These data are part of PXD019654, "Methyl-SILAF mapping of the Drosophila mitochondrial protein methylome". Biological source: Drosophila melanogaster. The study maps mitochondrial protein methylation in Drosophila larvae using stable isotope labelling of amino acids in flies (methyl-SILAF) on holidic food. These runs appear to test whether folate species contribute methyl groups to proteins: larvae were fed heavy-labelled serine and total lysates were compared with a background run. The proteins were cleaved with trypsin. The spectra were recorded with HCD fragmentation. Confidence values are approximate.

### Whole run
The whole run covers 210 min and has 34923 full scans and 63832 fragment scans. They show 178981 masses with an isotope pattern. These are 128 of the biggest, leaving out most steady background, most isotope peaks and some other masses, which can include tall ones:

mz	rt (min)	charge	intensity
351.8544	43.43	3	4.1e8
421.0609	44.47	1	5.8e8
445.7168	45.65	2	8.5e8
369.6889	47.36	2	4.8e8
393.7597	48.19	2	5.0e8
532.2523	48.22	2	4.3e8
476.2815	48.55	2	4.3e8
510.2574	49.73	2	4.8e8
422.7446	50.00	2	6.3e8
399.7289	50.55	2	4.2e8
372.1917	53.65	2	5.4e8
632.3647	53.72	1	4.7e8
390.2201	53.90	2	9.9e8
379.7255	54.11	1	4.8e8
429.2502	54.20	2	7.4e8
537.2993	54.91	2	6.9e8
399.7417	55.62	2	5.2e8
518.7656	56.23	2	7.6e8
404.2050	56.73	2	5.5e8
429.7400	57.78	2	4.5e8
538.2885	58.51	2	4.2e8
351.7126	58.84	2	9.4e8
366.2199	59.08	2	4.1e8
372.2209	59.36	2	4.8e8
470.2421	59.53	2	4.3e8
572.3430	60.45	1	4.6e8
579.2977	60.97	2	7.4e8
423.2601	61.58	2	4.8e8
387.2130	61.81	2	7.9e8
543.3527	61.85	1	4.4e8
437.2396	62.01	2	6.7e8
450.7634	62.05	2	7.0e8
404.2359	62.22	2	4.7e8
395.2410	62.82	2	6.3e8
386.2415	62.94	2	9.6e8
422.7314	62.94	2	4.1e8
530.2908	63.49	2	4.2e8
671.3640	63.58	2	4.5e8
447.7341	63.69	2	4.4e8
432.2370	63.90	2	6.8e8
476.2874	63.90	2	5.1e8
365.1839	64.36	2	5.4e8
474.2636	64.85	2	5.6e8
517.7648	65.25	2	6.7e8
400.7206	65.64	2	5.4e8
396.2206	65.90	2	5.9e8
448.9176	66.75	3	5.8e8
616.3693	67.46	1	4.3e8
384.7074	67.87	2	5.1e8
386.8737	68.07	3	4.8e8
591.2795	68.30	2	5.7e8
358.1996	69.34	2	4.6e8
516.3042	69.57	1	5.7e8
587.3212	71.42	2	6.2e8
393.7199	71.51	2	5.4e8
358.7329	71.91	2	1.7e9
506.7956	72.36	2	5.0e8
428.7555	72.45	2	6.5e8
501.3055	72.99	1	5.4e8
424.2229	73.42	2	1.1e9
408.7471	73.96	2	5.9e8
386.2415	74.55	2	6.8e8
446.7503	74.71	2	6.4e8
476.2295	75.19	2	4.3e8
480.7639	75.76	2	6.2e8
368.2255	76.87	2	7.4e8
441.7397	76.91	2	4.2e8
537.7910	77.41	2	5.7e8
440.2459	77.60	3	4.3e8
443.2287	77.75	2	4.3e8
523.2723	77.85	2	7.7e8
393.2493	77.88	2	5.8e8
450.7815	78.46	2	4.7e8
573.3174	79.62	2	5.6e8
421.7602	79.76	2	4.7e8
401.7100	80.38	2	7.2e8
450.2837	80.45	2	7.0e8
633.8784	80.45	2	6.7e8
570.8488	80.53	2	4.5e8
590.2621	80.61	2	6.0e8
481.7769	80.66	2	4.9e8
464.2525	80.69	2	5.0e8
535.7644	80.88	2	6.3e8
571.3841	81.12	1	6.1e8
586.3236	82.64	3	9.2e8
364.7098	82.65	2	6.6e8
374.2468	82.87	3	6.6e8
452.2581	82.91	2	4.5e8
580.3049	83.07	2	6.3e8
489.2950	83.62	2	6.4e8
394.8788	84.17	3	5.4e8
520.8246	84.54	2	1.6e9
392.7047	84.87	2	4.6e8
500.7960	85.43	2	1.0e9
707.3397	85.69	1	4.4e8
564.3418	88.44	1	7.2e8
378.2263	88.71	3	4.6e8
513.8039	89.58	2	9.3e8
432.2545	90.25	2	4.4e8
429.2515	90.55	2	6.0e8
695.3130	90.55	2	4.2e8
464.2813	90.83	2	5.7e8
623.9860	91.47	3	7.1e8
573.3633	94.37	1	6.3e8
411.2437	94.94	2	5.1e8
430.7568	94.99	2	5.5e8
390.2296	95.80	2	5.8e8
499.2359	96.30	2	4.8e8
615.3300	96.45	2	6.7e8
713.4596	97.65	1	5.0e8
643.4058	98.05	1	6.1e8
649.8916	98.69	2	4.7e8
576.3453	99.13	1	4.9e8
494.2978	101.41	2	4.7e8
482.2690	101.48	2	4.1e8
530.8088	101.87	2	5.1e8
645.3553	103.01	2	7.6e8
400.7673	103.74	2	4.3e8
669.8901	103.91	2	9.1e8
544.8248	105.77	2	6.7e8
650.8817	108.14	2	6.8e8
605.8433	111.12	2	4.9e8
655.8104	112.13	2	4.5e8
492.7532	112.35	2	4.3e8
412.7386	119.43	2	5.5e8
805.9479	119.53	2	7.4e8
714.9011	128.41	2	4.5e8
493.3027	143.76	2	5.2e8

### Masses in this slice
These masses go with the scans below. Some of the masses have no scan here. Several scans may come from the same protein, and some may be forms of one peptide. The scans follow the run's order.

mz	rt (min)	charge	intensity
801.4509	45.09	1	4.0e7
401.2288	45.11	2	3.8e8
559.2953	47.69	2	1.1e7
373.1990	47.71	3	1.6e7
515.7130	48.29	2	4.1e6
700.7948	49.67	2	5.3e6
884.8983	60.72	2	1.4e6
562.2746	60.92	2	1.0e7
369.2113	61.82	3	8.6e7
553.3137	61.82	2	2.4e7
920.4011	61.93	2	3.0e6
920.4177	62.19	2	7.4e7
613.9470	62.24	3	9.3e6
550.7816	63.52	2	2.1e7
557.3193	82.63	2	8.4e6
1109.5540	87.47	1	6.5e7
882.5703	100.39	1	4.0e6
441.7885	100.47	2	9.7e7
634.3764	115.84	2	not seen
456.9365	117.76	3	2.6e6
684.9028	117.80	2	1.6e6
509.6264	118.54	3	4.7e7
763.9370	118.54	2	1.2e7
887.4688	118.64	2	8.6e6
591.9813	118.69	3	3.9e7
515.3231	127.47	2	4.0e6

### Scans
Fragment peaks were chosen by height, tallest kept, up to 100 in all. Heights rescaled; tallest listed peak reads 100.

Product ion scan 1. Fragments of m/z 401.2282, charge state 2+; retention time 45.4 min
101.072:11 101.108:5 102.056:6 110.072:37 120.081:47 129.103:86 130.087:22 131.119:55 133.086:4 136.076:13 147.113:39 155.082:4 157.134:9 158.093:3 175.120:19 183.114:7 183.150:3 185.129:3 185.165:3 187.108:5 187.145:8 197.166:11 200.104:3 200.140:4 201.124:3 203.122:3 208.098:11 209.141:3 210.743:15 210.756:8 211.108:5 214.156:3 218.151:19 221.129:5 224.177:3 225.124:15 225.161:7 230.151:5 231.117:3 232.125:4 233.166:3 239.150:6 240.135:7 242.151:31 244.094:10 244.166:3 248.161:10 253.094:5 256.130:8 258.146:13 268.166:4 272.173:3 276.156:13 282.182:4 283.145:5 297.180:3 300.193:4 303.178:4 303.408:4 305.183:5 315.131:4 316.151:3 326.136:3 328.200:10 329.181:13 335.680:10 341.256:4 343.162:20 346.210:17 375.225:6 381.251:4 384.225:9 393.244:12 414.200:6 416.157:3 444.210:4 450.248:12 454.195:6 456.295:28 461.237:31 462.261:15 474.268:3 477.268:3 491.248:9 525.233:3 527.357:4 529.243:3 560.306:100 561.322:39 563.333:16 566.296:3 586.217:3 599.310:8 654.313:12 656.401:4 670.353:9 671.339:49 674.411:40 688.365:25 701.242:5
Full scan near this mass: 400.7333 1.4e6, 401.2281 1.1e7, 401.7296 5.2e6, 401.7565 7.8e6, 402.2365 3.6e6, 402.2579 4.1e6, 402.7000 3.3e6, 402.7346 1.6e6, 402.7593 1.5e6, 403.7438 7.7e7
Labelled peaks: 147.113 y1 +K | 218.151 y2 +A | 346.210 y3 +Q | 461.237 y4 +D | 560.306 y5 +V | 688.365 y6 +Q | 242.151 b2 +LQ | 129.103 y1-H2O | 130.087 y1-NH3 | 200.140 y2-H2O | 201.124 y2-NH3 | 328.200 y3-H2O | 329.181 y3-NH3 | 444.210 y4-NH3 | 670.353 y6-H2O | 671.339 y6-NH3 | 335.680 y6-H2O^2 | 225.124 b2-NH3 | 566.296 b5-H2O | 214.156 a2 | 315.131 DQA internal | 343.162 QVD internal | 414.200 VDQA internal | 101.072 Imm-Q | 101.108 Imm-K
Putative IDs: {"LQVDQAK": "99%"}

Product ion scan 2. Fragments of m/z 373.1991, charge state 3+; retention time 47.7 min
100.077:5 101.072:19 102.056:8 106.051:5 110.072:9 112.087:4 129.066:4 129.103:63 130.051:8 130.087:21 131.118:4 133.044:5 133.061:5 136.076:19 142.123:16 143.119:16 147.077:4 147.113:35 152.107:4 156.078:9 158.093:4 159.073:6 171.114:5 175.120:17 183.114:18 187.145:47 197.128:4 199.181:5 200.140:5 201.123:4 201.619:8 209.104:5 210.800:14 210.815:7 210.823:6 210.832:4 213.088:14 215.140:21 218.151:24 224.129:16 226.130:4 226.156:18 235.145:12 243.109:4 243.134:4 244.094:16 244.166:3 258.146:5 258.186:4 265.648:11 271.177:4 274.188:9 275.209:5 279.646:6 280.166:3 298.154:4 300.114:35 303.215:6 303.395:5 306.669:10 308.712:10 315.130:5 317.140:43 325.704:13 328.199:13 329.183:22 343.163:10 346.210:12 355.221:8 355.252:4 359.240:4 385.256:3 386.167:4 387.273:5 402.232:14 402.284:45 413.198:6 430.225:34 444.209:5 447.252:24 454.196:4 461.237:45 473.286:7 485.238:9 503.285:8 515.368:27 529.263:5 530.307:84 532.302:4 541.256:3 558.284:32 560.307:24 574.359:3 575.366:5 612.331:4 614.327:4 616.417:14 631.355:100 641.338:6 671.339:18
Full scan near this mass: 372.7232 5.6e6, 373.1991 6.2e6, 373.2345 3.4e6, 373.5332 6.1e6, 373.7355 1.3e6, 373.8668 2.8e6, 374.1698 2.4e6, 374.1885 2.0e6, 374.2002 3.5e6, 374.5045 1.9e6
Against scan 1, this peptide measures about 316.13 Da heavier. Shared peaks include that scan's y1, y2, y3, y4 and y5. Shifted by that mass: that scan's b2 to 558.284 (b4 here).
Labelled peaks: 147.113 y1 +K | 218.151 y2 +A | 346.210 y3 +Q | 461.237 y4 +D | 560.307 y5 +V | 317.140 b2 +C[Carbamidomethyl]R | 159.073 b2^2 | 430.225 b3 +L | 558.284 b4 +Q | 279.646 b4^2 | 329.183 b5^2 +V | 129.103 y1-H2O | 130.087 y1-NH3 | 200.140 y2-H2O | 201.123 y2-NH3 | 328.199 y3-H2O | 444.209 y4-NH3 | 671.339 y6-NH3 | 300.114 b2-NH3 | 413.198 b3-NH3 | 541.256 b4-NH3 | 133.044 a1 | 402.232 a3 | 315.130 DQA internal | 343.163 QVD internal | 101.072 Imm-Q | 112.087 Imm-R-NH3
Putative IDs: {"C[Carbamidomethyl]RLQVDQAK": "99%"}

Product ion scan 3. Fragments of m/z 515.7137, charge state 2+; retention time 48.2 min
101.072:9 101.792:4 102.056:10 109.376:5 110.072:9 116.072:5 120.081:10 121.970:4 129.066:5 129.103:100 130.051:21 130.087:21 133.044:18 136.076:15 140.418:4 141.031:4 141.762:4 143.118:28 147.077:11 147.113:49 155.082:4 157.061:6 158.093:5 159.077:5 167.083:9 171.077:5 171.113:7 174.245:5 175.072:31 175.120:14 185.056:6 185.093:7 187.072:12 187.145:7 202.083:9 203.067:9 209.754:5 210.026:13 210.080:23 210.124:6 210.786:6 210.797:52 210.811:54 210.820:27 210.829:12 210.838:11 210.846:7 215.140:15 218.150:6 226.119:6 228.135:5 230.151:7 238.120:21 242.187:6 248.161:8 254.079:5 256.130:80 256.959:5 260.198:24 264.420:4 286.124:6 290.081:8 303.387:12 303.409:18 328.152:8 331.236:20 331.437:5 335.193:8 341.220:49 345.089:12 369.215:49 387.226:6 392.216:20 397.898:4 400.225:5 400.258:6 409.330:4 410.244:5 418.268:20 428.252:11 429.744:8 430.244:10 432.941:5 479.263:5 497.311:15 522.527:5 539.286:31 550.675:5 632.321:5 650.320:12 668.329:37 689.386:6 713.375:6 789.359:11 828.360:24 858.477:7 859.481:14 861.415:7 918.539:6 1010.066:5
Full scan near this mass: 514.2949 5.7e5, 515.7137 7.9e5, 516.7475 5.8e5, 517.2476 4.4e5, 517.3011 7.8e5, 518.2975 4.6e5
Labelled peaks: 147.113 y1 +K | 248.161 y2 +T | 335.193 y3 +S | 392.216 y4 +G | 539.286 y5 +F | 668.329 y6 +E | 828.360 y7 +C[Carbamidomethyl] | 203.067 b2 +DS | 129.103 y1-H2O | 130.087 y1-NH3 | 230.151 y2-H2O | 650.320 y6-H2O | 185.056 b2-H2O | 345.089 b3-H2O | 175.072 a2 | 102.056 Imm-E | 120.081 Imm-F | 133.044 Imm-C(cam)
Putative IDs: {"DSC[Carbamidomethyl]EFGSTK": "99%"}

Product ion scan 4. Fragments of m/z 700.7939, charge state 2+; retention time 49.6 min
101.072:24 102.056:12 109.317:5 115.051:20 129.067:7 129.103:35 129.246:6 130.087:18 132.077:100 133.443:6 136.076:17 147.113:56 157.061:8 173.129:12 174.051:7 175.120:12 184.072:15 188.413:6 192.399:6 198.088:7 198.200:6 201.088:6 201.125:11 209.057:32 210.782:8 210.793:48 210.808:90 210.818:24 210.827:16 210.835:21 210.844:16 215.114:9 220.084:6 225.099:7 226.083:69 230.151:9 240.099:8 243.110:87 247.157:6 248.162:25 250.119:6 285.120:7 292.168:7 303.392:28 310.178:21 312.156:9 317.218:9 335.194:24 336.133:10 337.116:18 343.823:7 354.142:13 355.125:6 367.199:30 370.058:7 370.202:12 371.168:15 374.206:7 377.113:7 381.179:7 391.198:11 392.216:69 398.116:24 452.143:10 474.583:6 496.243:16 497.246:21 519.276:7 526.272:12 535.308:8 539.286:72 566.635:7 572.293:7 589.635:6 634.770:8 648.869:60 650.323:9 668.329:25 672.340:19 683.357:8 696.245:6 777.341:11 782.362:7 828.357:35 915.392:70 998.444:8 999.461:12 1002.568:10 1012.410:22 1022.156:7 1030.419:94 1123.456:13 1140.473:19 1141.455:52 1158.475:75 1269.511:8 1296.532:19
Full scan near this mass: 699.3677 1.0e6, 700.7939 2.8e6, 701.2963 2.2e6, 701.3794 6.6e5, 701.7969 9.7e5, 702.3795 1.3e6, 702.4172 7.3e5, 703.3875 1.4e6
Compared with scan 3, this peptide measures about 370.16 Da heavier. The peaks in common include scan 3's y1, y2, y3, y4, y5, y6 and y7.
Labelled peaks: 147.113 y1 +K | 248.162 y2 +T | 335.194 y3 +S | 392.216 y4 +G | 539.286 y5 +F | 668.329 y6 +E | 828.357 y7 +C[Carbamidomethyl] | 915.392 y8 +S | 1030.419 y9 +D | 1158.475 y10 +Q | 243.110 b2 +NQ | 371.168 b3 +Q | 129.103 y1-H2O | 130.087 y1-NH3 | 230.151 y2-H2O | 374.206 y4-H2O | 650.323 y6-H2O | 1012.410 y9-H2O | 1140.473 y10-H2O | 1141.455 y10-NH3 | 1269.511 y11-NH3 | 634.770 y11-H2O^2 | 225.099 b2-H2O | 226.083 b2-NH3 | 354.142 b3-NH3 | 215.114 a2 | 377.113 SC[Carbamidomethyl]E internal | 101.072 Imm-Q | 102.056 Imm-E
Putative IDs: {"NQQDSC[Carbamidomethyl]EFGSTK": "99%"}

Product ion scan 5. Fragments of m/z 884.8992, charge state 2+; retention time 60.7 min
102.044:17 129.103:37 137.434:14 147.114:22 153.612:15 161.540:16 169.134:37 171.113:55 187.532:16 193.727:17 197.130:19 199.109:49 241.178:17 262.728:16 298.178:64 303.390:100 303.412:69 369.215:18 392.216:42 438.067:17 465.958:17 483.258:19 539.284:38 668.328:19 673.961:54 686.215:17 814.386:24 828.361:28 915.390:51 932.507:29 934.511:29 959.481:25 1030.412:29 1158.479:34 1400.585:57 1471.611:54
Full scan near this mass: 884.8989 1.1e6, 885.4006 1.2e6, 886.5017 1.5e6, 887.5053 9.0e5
Compared with scan 4, this peptide measures about 368.21 Da heavier. Recurring here: scan 4's y1, y4, y5, y6, y7, y8, y9 and y10.
Labelled peaks: 147.114 y1 +K | 392.216 y4 +GST | 539.284 y5 +F | 668.328 y6 +E | 828.361 y7 +C[Carbamidomethyl] | 915.390 y8 +S | 1030.412 y9 +D | 1158.479 y10 +Q | 1400.585 y12 +NQ | 1471.611 y13 +A | 199.109 b2 +TP | 298.178 b3 +V | 369.215 b4 +A | 483.258 b5 +N | 129.103 y1-H2O | 171.113 a2 | 169.134 PV-CO internal | 197.130 PV internal
Putative IDs: {"TPVANQQDSC[Carbamidomethyl]EFGSTK": "99%"}

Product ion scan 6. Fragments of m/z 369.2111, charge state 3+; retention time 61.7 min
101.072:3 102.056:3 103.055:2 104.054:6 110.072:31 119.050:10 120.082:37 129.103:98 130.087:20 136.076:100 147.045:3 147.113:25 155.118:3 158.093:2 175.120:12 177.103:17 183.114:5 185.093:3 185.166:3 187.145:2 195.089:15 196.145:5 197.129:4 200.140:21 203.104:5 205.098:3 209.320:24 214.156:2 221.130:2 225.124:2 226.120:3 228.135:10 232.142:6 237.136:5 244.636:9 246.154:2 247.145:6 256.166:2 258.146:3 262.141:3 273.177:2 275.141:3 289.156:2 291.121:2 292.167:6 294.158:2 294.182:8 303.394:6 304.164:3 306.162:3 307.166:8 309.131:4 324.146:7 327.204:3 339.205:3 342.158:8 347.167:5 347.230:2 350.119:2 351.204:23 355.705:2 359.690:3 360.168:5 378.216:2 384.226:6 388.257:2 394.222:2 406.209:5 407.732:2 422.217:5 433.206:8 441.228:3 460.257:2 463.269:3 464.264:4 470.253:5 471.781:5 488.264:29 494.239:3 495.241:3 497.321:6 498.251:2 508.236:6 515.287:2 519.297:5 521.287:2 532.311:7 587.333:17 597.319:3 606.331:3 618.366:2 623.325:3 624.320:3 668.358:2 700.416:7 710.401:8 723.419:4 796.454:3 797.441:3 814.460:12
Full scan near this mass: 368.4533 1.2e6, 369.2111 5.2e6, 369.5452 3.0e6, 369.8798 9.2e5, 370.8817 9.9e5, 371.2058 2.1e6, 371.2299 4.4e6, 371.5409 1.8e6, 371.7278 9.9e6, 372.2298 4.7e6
Labelled peaks: 147.113 y1 +K | 294.182 y2 +F | 351.204 y3 +G | 488.264 y4 +H | 244.636 y4^2 | 587.333 y5 +V | 700.416 y6 +L | 814.460 y7 +N | 407.732 y7^2 | 471.781 y8^2 +K | 292.167 b2 +YK | 406.209 b3 +N | 519.297 b4 +L | 618.366 b5 +V | 378.216 b6^2 +H | 129.103 y1-H2O | 130.087 y1-NH3 | 470.253 y4-H2O | 797.441 y7-NH3 | 463.269 y8-NH3^2 | 275.141 b2-NH3 | 177.103 GF-CO internal | 195.089 HG internal | 200.140 NL-CO internal | 205.098 GF internal | 228.135 NL internal | 237.136 VH internal | 294.158 VHG internal | 327.204 NLV internal | 342.158 HGF internal | 441.228 VHGF internal | 464.264 NLVH internal | 110.072 Imm-H | 120.082 Imm-F | 136.076 Imm-Y
Putative IDs: {"YKNLVHGFK": "99%"}

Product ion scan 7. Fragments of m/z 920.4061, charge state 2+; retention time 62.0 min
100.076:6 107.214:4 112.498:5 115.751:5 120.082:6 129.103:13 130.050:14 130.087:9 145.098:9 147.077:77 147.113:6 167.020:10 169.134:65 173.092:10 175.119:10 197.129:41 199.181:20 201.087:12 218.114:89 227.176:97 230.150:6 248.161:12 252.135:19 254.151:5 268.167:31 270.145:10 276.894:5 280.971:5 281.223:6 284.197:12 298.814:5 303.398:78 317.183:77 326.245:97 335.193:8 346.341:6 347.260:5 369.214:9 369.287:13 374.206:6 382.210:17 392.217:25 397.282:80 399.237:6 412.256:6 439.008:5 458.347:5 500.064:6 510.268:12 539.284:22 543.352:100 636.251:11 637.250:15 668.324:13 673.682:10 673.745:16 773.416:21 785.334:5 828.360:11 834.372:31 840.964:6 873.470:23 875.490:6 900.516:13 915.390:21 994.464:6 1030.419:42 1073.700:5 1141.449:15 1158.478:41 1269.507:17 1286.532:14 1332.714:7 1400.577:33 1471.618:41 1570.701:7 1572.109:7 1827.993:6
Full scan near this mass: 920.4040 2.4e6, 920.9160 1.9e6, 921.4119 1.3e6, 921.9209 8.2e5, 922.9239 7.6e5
Against scan 5, this peptide measures about 71.01 Da heavier. Shared peaks include that scan's y5, y6, y7, y8, y9, y10, y12 and y13.
Labelled peaks: 147.113 y1 +K | 248.161 y2 +T | 335.193 y3 +S | 392.217 y4 +G | 539.284 y5 +F | 668.324 y6 +E | 828.360 y7 +C[Carbamidomethyl] | 915.390 y8 +S | 1030.419 y9 +D | 1158.478 y10 +Q | 1286.532 y11 +Q | 1400.577 y12 +N | 1471.618 y13 +A | 834.372 y15^2 +PV | 173.092 b2 +AT | 270.145 b3 +P | 369.214 b4 +V | 129.103 y1-H2O | 130.087 y1-NH3 | 230.150 y2-H2O | 317.183 y3-H2O | 374.206 y4-H2O | 1141.449 y10-NH3 | 1269.507 y11-NH3 | 252.135 b3-H2O | 994.464 b10-H2O | 145.098 a2 | 268.167 PVA internal | 382.210 PVAN internal | 510.268 PVANQ internal | 120.082 Imm-F
Putative IDs: {"ATPVANQQDSC[Carbamidomethyl]EFGSTK": "90%"}

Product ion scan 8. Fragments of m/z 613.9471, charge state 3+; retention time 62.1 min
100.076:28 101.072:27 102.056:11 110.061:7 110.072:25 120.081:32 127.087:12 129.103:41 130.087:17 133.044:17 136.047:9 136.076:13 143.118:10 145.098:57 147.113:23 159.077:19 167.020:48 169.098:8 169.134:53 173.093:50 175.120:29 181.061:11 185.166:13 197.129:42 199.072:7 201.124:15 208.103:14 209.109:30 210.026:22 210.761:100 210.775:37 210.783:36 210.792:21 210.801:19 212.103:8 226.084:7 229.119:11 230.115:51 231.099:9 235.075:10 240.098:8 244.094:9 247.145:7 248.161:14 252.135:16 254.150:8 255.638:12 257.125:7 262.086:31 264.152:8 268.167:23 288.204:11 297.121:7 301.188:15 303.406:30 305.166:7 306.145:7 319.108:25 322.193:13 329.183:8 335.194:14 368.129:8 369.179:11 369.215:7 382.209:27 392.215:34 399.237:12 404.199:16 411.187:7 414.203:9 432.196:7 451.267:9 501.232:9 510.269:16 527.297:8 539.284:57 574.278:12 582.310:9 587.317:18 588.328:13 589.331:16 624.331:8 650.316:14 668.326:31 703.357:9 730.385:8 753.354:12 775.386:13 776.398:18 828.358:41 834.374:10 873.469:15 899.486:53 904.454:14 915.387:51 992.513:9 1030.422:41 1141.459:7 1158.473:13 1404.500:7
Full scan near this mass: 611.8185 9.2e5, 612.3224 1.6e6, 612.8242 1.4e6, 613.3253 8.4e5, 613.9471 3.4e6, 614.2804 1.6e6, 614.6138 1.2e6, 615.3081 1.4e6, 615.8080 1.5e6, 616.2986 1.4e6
Same neutral mass as scan 7, at another charge and at about the same time. Recurring here: that scan's y4, y5, y6, y7, y8, y9, y10 and y15^2.
Labelled peaks: 147.113 y1 +K | 248.161 y2 +T | 335.194 y3 +S | 392.215 y4 +G | 539.284 y5 +F | 668.326 y6 +E | 828.358 y7 +C[Carbamidomethyl] | 915.387 y8 +S | 1030.422 y9 +D | 1158.473 y10 +Q | 834.374 y15^2 | 173.093 b2 +AT | 369.215 b4 +PV | 129.103 y1-H2O | 130.087 y1-NH3 | 650.316 y6-H2O | 1141.459 y10-NH3 | 252.135 b3-H2O | 145.098 a2 | 268.167 PVA internal | 382.209 PVAN internal | 510.269 PVANQ internal | 101.072 Imm-Q | 102.056 Imm-E | 120.081 Imm-F | 133.044 Imm-C(cam)
Putative IDs: {"ATPVANQQDSC[Carbamidomethyl]EFGSTK": "99%"}

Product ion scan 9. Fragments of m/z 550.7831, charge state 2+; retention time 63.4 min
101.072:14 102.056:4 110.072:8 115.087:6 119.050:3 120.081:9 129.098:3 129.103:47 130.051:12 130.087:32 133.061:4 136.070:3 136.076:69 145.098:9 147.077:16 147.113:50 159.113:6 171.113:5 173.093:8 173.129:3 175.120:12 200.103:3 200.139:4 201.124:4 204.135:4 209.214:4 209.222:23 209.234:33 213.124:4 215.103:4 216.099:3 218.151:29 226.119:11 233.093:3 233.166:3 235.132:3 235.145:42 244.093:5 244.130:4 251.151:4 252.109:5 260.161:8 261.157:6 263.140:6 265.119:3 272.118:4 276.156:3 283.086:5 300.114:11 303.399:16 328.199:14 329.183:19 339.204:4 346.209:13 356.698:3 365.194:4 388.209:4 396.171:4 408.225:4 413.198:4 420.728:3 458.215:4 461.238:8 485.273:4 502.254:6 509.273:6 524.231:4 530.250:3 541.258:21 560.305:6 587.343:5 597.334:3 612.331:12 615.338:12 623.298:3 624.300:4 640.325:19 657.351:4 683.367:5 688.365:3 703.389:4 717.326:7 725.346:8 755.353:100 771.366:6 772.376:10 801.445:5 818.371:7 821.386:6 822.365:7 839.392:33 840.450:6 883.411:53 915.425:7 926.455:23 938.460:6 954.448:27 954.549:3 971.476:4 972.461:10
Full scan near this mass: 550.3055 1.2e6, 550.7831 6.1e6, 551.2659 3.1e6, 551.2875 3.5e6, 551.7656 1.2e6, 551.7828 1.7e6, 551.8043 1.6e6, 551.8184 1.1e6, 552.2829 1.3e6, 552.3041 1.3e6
Compared with scan 2, the neutral mass is about 17.02 Da lighter. The peaks in common include scan 2's y1, y2, y3, y4 and y5. Moved by the same mass: scan 2's b2 to 300.114, b3 to 413.198, b4 to 541.258.
Labelled peaks: 147.113 y1 +K | 218.151 y2 +A | 346.209 y3 +Q | 461.238 y4 +D | 560.305 y5 +V | 688.365 y6 +Q | 801.445 y7 +L | 300.114 b2 +C[Pyro-carbamidomethyl]R | 413.198 b3 +L | 541.258 b4 +Q | 640.325 b5 +V | 755.353 b6 +D | 883.411 b7 +Q | 954.448 b8 +A | 129.103 y1-H2O | 130.087 y1-NH3 | 200.139 y2-H2O | 201.124 y2-NH3 | 328.199 y3-H2O | 329.183 y3-NH3 | 283.086 b2-NH3 | 396.171 b3-NH3 | 524.231 b4-NH3 | 623.298 b5-NH3 | 272.118 a2 | 612.331 a5 | 926.455 a8 | 101.072 Imm-Q
Putative IDs: {"C[Pyro-carbamidomethyl]RLQVDQAK": "75%"}

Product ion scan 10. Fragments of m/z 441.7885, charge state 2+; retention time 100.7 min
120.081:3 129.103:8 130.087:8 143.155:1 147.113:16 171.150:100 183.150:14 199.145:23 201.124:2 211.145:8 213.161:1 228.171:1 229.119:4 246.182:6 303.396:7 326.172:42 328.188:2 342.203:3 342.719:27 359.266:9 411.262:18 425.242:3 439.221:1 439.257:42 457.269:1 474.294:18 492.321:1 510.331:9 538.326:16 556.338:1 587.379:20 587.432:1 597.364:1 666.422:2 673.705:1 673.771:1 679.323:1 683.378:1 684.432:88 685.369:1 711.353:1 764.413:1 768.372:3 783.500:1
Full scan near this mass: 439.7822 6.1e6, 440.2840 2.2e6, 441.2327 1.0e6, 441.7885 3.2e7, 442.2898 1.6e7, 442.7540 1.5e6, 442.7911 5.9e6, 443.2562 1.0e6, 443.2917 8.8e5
Labelled peaks: 147.113 y1 +K | 246.182 y2 +V | 359.266 y3 +L | 474.294 y4 +D | 587.379 y5 +L | 684.432 y6 +P | 342.719 y6^2 | 783.500 y7 +V | 199.145 b2 +VV | 129.103 y1-H2O | 130.087 y1-NH3 | 228.171 y2-H2O | 457.269 y4-NH3 | 666.422 y6-H2O | 171.150 a2 | 183.150 PL-CO internal | 201.124 LD-CO internal | 211.145 PL internal | 213.161 LV internal | 229.119 LD internal | 326.172 PLD internal | 328.188 DLV internal | 342.203 LDL internal | 425.242 VPLD internal | 439.257 PLDL internal | 538.326 PLDLV internal
Putative IDs: {"VVPLDLVK": "99%"}

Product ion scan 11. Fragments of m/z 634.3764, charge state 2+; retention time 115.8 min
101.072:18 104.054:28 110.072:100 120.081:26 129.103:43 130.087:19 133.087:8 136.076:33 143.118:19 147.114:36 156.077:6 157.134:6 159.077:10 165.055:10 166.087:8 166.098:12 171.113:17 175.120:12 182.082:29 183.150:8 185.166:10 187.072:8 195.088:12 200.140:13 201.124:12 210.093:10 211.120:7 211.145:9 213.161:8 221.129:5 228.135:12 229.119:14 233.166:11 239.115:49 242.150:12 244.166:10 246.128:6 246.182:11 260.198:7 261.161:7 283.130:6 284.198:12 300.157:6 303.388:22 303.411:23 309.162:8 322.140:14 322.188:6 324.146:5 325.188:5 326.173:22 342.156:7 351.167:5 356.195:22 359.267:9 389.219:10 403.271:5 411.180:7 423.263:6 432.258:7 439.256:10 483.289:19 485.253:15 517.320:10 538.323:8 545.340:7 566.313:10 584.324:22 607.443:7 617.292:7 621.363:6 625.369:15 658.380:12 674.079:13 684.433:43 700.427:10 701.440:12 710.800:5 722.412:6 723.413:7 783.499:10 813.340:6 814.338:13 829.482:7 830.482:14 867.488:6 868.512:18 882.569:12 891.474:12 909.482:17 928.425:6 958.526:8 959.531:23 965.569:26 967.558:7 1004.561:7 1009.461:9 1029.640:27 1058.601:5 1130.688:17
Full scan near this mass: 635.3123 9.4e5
Compared with scan 10, this peptide measures about 385.18 Da heavier. Recurring here: that scan's y1, y2, y3, y6 and y7. Shifted by that mass: that scan's b2 to 584.324 (b5 here).
Labelled peaks: 147.114 y1 +K | 246.182 y2 +V | 359.267 y3 +L | 684.433 y6 +PLD | 783.499 y7 +V | 882.569 y8 +V | 1029.640 y9 +F | 1130.688 y10 +T | 239.115 b2 +HT | 485.253 b4 +FV | 584.324 b5 +V | 909.482 b8 +PLD | 129.103 y1-H2O | 130.087 y1-NH3 | 566.313 b5-H2O | 891.474 b8-H2O | 1004.561 b9-H2O | 211.120 a2 | 625.369 p-H2O^2 | 326.173 PLD internal | 439.256 PLDL internal | 538.323 PLDLV internal | 110.072 Imm-H | 120.081 Imm-F
Putative IDs: {"HTFVVPLDLVK": "99%"}

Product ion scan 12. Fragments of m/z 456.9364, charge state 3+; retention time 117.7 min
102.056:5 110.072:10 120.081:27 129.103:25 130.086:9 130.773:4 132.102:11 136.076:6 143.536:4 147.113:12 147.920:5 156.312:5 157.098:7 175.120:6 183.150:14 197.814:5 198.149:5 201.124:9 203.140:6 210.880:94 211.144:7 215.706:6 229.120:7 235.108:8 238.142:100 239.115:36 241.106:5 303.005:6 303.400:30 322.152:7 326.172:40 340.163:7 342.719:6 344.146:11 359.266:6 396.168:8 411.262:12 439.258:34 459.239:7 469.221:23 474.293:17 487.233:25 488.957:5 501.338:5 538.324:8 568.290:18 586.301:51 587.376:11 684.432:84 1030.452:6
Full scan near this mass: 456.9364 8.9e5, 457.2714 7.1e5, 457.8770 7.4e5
Compared with scan 11, this peptide measures about 101.05 Da heavier. The peaks in common include that scan's y1, y3 and y6. Shifted by that mass: that scan's b2 to 340.163 (b3 here), b4 to 586.301 (b5 here).
Labelled peaks: 147.113 y1 +K | 359.266 y3 +LV | 474.293 y4 +D | 587.376 y5 +L | 684.432 y6 +P | 342.719 y6^2 | 239.115 b2 +TH | 340.163 b3 +T | 487.233 b4 +F | 586.301 b5 +V | 129.103 y1-H2O | 130.086 y1-NH3 | 322.152 b3-H2O | 469.221 b4-H2O | 568.290 b5-H2O | 459.239 a4 | 183.150 PL-CO internal | 201.124 LD-CO internal | 211.144 PL internal | 229.120 LD internal | 326.172 PLD internal | 439.258 PLDL internal | 538.324 PLDLV internal | 110.072 Imm-H | 120.081 Imm-F
Putative IDs: {"THTFVVPLDLVK": "99%"}

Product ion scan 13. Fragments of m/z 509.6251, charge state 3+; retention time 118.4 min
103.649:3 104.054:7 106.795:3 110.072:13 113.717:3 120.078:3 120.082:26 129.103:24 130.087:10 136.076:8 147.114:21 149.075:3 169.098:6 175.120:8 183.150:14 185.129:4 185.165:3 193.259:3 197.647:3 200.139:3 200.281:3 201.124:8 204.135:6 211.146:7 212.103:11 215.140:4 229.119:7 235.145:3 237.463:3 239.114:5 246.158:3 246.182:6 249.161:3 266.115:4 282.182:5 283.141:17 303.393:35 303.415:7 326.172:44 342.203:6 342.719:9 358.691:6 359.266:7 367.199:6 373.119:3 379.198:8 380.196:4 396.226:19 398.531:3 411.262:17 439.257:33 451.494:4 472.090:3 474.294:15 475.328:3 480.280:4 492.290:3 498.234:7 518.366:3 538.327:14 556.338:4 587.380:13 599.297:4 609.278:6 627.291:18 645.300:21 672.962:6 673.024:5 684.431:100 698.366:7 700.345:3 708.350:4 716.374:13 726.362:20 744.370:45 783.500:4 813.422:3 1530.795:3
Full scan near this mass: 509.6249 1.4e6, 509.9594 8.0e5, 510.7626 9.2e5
Compared with scan 12, this peptide measures about 158.07 Da heavier. The peaks in common include scan 12's y1, y3, y4, y5, y6 and y6^2. Moved by the same mass: scan 12's b3 to 498.234 (b5 here), b4 to 645.300 (b6 here), b5 to 744.370 (b7 here).
Labelled peaks: 147.114 y1 +K | 246.182 y2 +V | 359.266 y3 +L | 474.294 y4 +D | 587.380 y5 +L | 684.431 y6 +P | 342.719 y6^2 | 783.500 y7 +V | 498.234 b5 | 645.300 b6 +F | 744.370 b7 +V | 129.103 y1-H2O | 130.087 y1-NH3 | 627.291 b6-H2O | 726.362 b7-H2O | 716.374 a7 | 183.150 PL-CO internal | 201.124 LD-CO internal | 211.146 PL internal | 229.119 LD internal | 239.114 TH internal | 326.172 PLD internal | 342.203 LDL internal | 439.257 PLDL internal | 538.327 PLDLV internal | 110.072 Imm-H | 120.082 Imm-F
Putative IDs: {"GTTHTFVVPLDLVK": "99%"}

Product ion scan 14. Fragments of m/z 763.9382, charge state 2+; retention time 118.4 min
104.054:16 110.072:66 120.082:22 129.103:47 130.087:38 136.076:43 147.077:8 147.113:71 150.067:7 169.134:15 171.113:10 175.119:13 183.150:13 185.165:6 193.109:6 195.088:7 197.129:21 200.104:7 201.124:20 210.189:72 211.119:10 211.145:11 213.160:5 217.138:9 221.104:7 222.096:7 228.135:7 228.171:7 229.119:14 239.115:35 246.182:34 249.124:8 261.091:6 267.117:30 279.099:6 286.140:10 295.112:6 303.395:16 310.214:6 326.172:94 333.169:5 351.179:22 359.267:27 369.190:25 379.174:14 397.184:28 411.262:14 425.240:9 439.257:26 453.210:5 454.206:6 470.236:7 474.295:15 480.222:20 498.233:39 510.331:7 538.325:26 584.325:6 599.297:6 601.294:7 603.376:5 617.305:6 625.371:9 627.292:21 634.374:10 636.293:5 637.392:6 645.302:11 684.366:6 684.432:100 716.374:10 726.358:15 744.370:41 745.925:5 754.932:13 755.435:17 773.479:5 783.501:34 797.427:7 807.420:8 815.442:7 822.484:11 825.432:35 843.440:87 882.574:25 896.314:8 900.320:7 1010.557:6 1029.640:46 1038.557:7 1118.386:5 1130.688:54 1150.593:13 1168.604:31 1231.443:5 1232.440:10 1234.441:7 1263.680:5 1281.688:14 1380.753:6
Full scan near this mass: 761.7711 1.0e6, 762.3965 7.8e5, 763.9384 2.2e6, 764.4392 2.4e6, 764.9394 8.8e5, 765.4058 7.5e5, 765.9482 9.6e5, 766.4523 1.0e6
The same neutral mass as scan 13, in a different charge state and at about the same time. Shared peaks include that scan's b6, b7, y1, y2, y3, y4, y6 and y7.
Labelled peaks: 147.113 y1 +K | 246.182 y2 +V | 359.267 y3 +L | 474.295 y4 +D | 684.432 y6 +PL | 783.501 y7 +V | 882.574 y8 +V | 1029.640 y9 +F | 1130.688 y10 +T | 634.374 y11^2 +H | 397.184 b4 | 498.233 b5 +T | 645.302 b6 +F | 744.370 b7 +V | 843.440 b8 +V | 1168.604 b11 +PLD | 1281.688 b12 +L | 1380.753 b13 +V | 129.103 y1-H2O | 130.087 y1-NH3 | 228.171 y2-H2O | 625.371 y11-H2O^2 | 379.174 b4-H2O | 480.222 b5-H2O | 627.292 b6-H2O | 726.358 b7-H2O | 825.432 b8-H2O | 1150.593 b11-H2O | 1263.680 b12-H2O | 369.190 a4 | 470.236 a5 | 617.305 a6 | 716.374 a7 | 815.442 a8 | 754.932 p-H2O^2 | 169.134 VP-CO internal | 183.150 PL-CO internal | 185.165 LV-CO internal | 197.129 VP internal | 201.124 LD-CO internal | 211.119 TH-CO internal | 211.145 PL internal | 213.160 LV internal | 221.104 TH-H2O internal | 229.119 LD internal | 239.115 TH internal | 249.124 TF internal | 310.214 VPL internal | 326.172 PLD internal | 425.240 VPLD internal | 439.257 PLDL internal | 538.325 PLDLV internal | 110.072 Imm-H | 120.082 Imm-F | 755.435 p-H2O^2 isotope
Putative IDs: {"GTTHTFVVPLDLVK": "99%"}

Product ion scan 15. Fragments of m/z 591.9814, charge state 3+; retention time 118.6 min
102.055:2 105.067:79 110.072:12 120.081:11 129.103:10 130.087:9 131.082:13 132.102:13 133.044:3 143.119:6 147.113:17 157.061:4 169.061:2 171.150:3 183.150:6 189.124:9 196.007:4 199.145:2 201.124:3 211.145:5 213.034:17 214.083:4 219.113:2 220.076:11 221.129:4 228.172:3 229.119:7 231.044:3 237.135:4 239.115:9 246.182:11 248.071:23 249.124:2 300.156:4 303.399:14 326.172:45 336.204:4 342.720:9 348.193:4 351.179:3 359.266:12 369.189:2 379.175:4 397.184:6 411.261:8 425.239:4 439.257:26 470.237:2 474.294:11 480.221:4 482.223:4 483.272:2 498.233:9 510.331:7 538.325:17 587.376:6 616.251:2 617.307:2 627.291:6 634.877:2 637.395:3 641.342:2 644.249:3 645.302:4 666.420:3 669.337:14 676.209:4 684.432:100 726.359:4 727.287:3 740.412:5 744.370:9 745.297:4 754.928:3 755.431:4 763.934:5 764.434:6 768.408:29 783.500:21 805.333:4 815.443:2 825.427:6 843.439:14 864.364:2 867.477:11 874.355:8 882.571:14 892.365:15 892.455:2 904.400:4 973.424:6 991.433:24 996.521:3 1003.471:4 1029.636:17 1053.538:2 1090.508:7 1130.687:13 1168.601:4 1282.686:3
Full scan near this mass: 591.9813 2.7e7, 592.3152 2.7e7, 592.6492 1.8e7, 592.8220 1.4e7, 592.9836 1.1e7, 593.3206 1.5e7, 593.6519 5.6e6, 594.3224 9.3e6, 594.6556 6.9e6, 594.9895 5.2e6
Against scan 14, the neutral mass is about 247.06 Da heavier. Recurring here: that scan's y2, y3, y4, y6, y7, y8, y9 and y10. Shifted by that mass: scan 14's b4 to 644.249 (b6 here), b5 to 745.297 (b7 here), b6 to 892.365 (b8 here), b7 to 991.433 (b9 here), b8 to 1090.508 (b10 here).
Labelled peaks: 147.113 y1 +K | 246.182 y2 +V | 359.266 y3 +L | 474.294 y4 +D | 587.376 y5 +L | 684.432 y6 +P | 342.720 y6^2 | 783.500 y7 +V | 882.571 y8 +V | 1029.636 y9 +F | 1130.687 y10 +T | 763.934 y14^2 | 248.071 b2 +SC[Carbamidomethyl] | 644.249 b6 | 745.297 b7 +T | 892.365 b8 +F | 991.433 b9 +V | 1090.508 b10 +V | 129.103 y1-H2O | 130.087 y1-NH3 | 228.172 y2-H2O | 666.420 y6-H2O | 754.928 y14-H2O^2 | 727.287 b7-H2O | 874.355 b8-H2O | 973.424 b9-H2O | 220.076 a2 | 616.251 a6 | 864.364 a8 | 171.150 VV-CO internal | 183.150 PL-CO internal | 199.145 VV internal | 201.124 LD-CO internal | 211.145 PL internal | 221.129 TF-CO internal | 229.119 LD internal | 239.115 TH internal | 249.124 TF internal | 326.172 PLD internal | 348.193 TFV internal | 397.184 GTTH internal | 425.239 VPLD internal | 439.257 PLDL internal | 538.325 PLDLV internal | 110.072 Imm-H | 120.081 Imm-F | 133.044 Imm-C(cam) | 755.431 y14-H2O^2 isotope | 764.434 y14^2 isotope
Putative IDs: {"SC[Carbamidomethyl]GTTHTFVVPLDLVK": "99%"}

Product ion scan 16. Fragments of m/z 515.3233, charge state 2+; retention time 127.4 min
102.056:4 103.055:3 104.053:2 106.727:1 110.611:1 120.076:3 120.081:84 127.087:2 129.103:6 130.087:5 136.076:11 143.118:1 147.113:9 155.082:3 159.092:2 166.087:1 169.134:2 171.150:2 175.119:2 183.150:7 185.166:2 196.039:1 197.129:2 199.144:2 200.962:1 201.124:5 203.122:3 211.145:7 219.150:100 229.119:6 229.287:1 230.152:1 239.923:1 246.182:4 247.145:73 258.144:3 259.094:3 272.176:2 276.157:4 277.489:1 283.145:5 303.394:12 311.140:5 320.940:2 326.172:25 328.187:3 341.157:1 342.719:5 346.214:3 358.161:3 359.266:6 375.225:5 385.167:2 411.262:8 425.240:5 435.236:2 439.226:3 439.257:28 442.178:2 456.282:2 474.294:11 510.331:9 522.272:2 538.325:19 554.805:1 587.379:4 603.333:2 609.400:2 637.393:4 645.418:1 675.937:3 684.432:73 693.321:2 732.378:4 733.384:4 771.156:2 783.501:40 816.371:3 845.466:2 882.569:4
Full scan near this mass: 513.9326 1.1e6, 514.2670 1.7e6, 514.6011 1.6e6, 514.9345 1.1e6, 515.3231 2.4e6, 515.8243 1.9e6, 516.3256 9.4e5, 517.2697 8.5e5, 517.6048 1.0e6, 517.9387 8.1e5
Relative to scan 10, the neutral mass is about 147.07 Da heavier. The peaks in common include that scan's y1, y2, y3, y4, y5, y6, y6^2 and y7. Shifted by that mass: scan 10's b2 to 346.214 (b3 here).
Labelled peaks: 147.113 y1 +K | 246.182 y2 +V | 359.266 y3 +L | 474.294 y4 +D | 587.379 y5 +L | 684.432 y6 +P | 342.719 y6^2 | 783.501 y7 +V | 882.569 y8 +V | 247.145 b2 +FV | 346.214 b3 +V | 129.103 y1-H2O | 130.087 y1-NH3 | 456.282 y4-H2O | 219.150 a2 | 169.134 VP-CO internal | 171.150 VV-CO internal | 183.150 PL-CO internal | 197.129 VP internal | 199.144 VV internal | 201.124 LD-CO internal | 211.145 PL internal | 229.119 LD internal | 326.172 PLD internal | 328.187 DLV internal | 425.240 VPLD internal | 439.257 PLDL internal | 538.325 PLDLV internal | 120.081 Imm-F
Putative IDs: {"FVVPLDLVK": "99%"}

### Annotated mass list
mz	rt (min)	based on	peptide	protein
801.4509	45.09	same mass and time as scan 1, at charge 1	LQVDQAK	Mpcp2
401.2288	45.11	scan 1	LQVDQAK	Mpcp2
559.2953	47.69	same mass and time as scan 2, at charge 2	C[Carbamidomethyl]RLQVDQAK	Mpcp2
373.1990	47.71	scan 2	C[Carbamidomethyl]RLQVDQAK	Mpcp2
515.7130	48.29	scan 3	DSC[Carbamidomethyl]EFGSTK	Mpcp2
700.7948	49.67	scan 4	NQQDSC[Carbamidomethyl]EFGSTK	Mpcp2
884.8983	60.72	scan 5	TPVANQQDSC[Carbamidomethyl]EFGSTK	Mpcp2
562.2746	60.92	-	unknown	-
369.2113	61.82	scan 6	YKNLVHGFK	Mpcp2
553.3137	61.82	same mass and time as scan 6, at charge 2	YKNLVHGFK	Mpcp2
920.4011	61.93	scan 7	ATPVANQQDSC[Carbamidomethyl]EFGSTK	Mpcp2
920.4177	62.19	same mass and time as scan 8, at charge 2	ATPVANQQDSC[Carbamidomethyl]EFGSTK	Mpcp2
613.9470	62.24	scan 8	ATPVANQQDSC[Carbamidomethyl]EFGSTK	Mpcp2
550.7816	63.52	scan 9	C[Pyro-carbamidomethyl]RLQVDQAK (uncertain)	Mpcp2, if the peptide is right
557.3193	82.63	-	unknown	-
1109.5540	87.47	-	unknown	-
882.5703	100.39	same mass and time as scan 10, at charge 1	VVPLDLVK	Mpcp2
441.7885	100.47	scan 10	VVPLDLVK	Mpcp2
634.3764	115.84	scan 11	HTFVVPLDLVK	Mpcp2
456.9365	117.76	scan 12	THTFVVPLDLVK	Mpcp2
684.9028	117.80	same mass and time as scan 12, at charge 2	THTFVVPLDLVK	Mpcp2
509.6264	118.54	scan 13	GTTHTFVVPLDLVK	Mpcp2
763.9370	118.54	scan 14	GTTHTFVVPLDLVK	Mpcp2
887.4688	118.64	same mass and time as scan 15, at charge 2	SC[Carbamidomethyl]GTTHTFVVPLDLVK	Mpcp2
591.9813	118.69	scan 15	SC[Carbamidomethyl]GTTHTFVVPLDLVK	Mpcp2
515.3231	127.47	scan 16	FVVPLDLVK	Mpcp2

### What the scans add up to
- Scans 1, 2, 3, 4, 5, 6, 7, 8, 10, 11, 12, 13, 14, 15 and 16: 13 peptides of Phosphate carrier protein, mitochondrial (Mpcp2, Q9XZE4). These scans cover residues 44-60 and 72-105 of its 356 residues. Scan 9 may belong here too.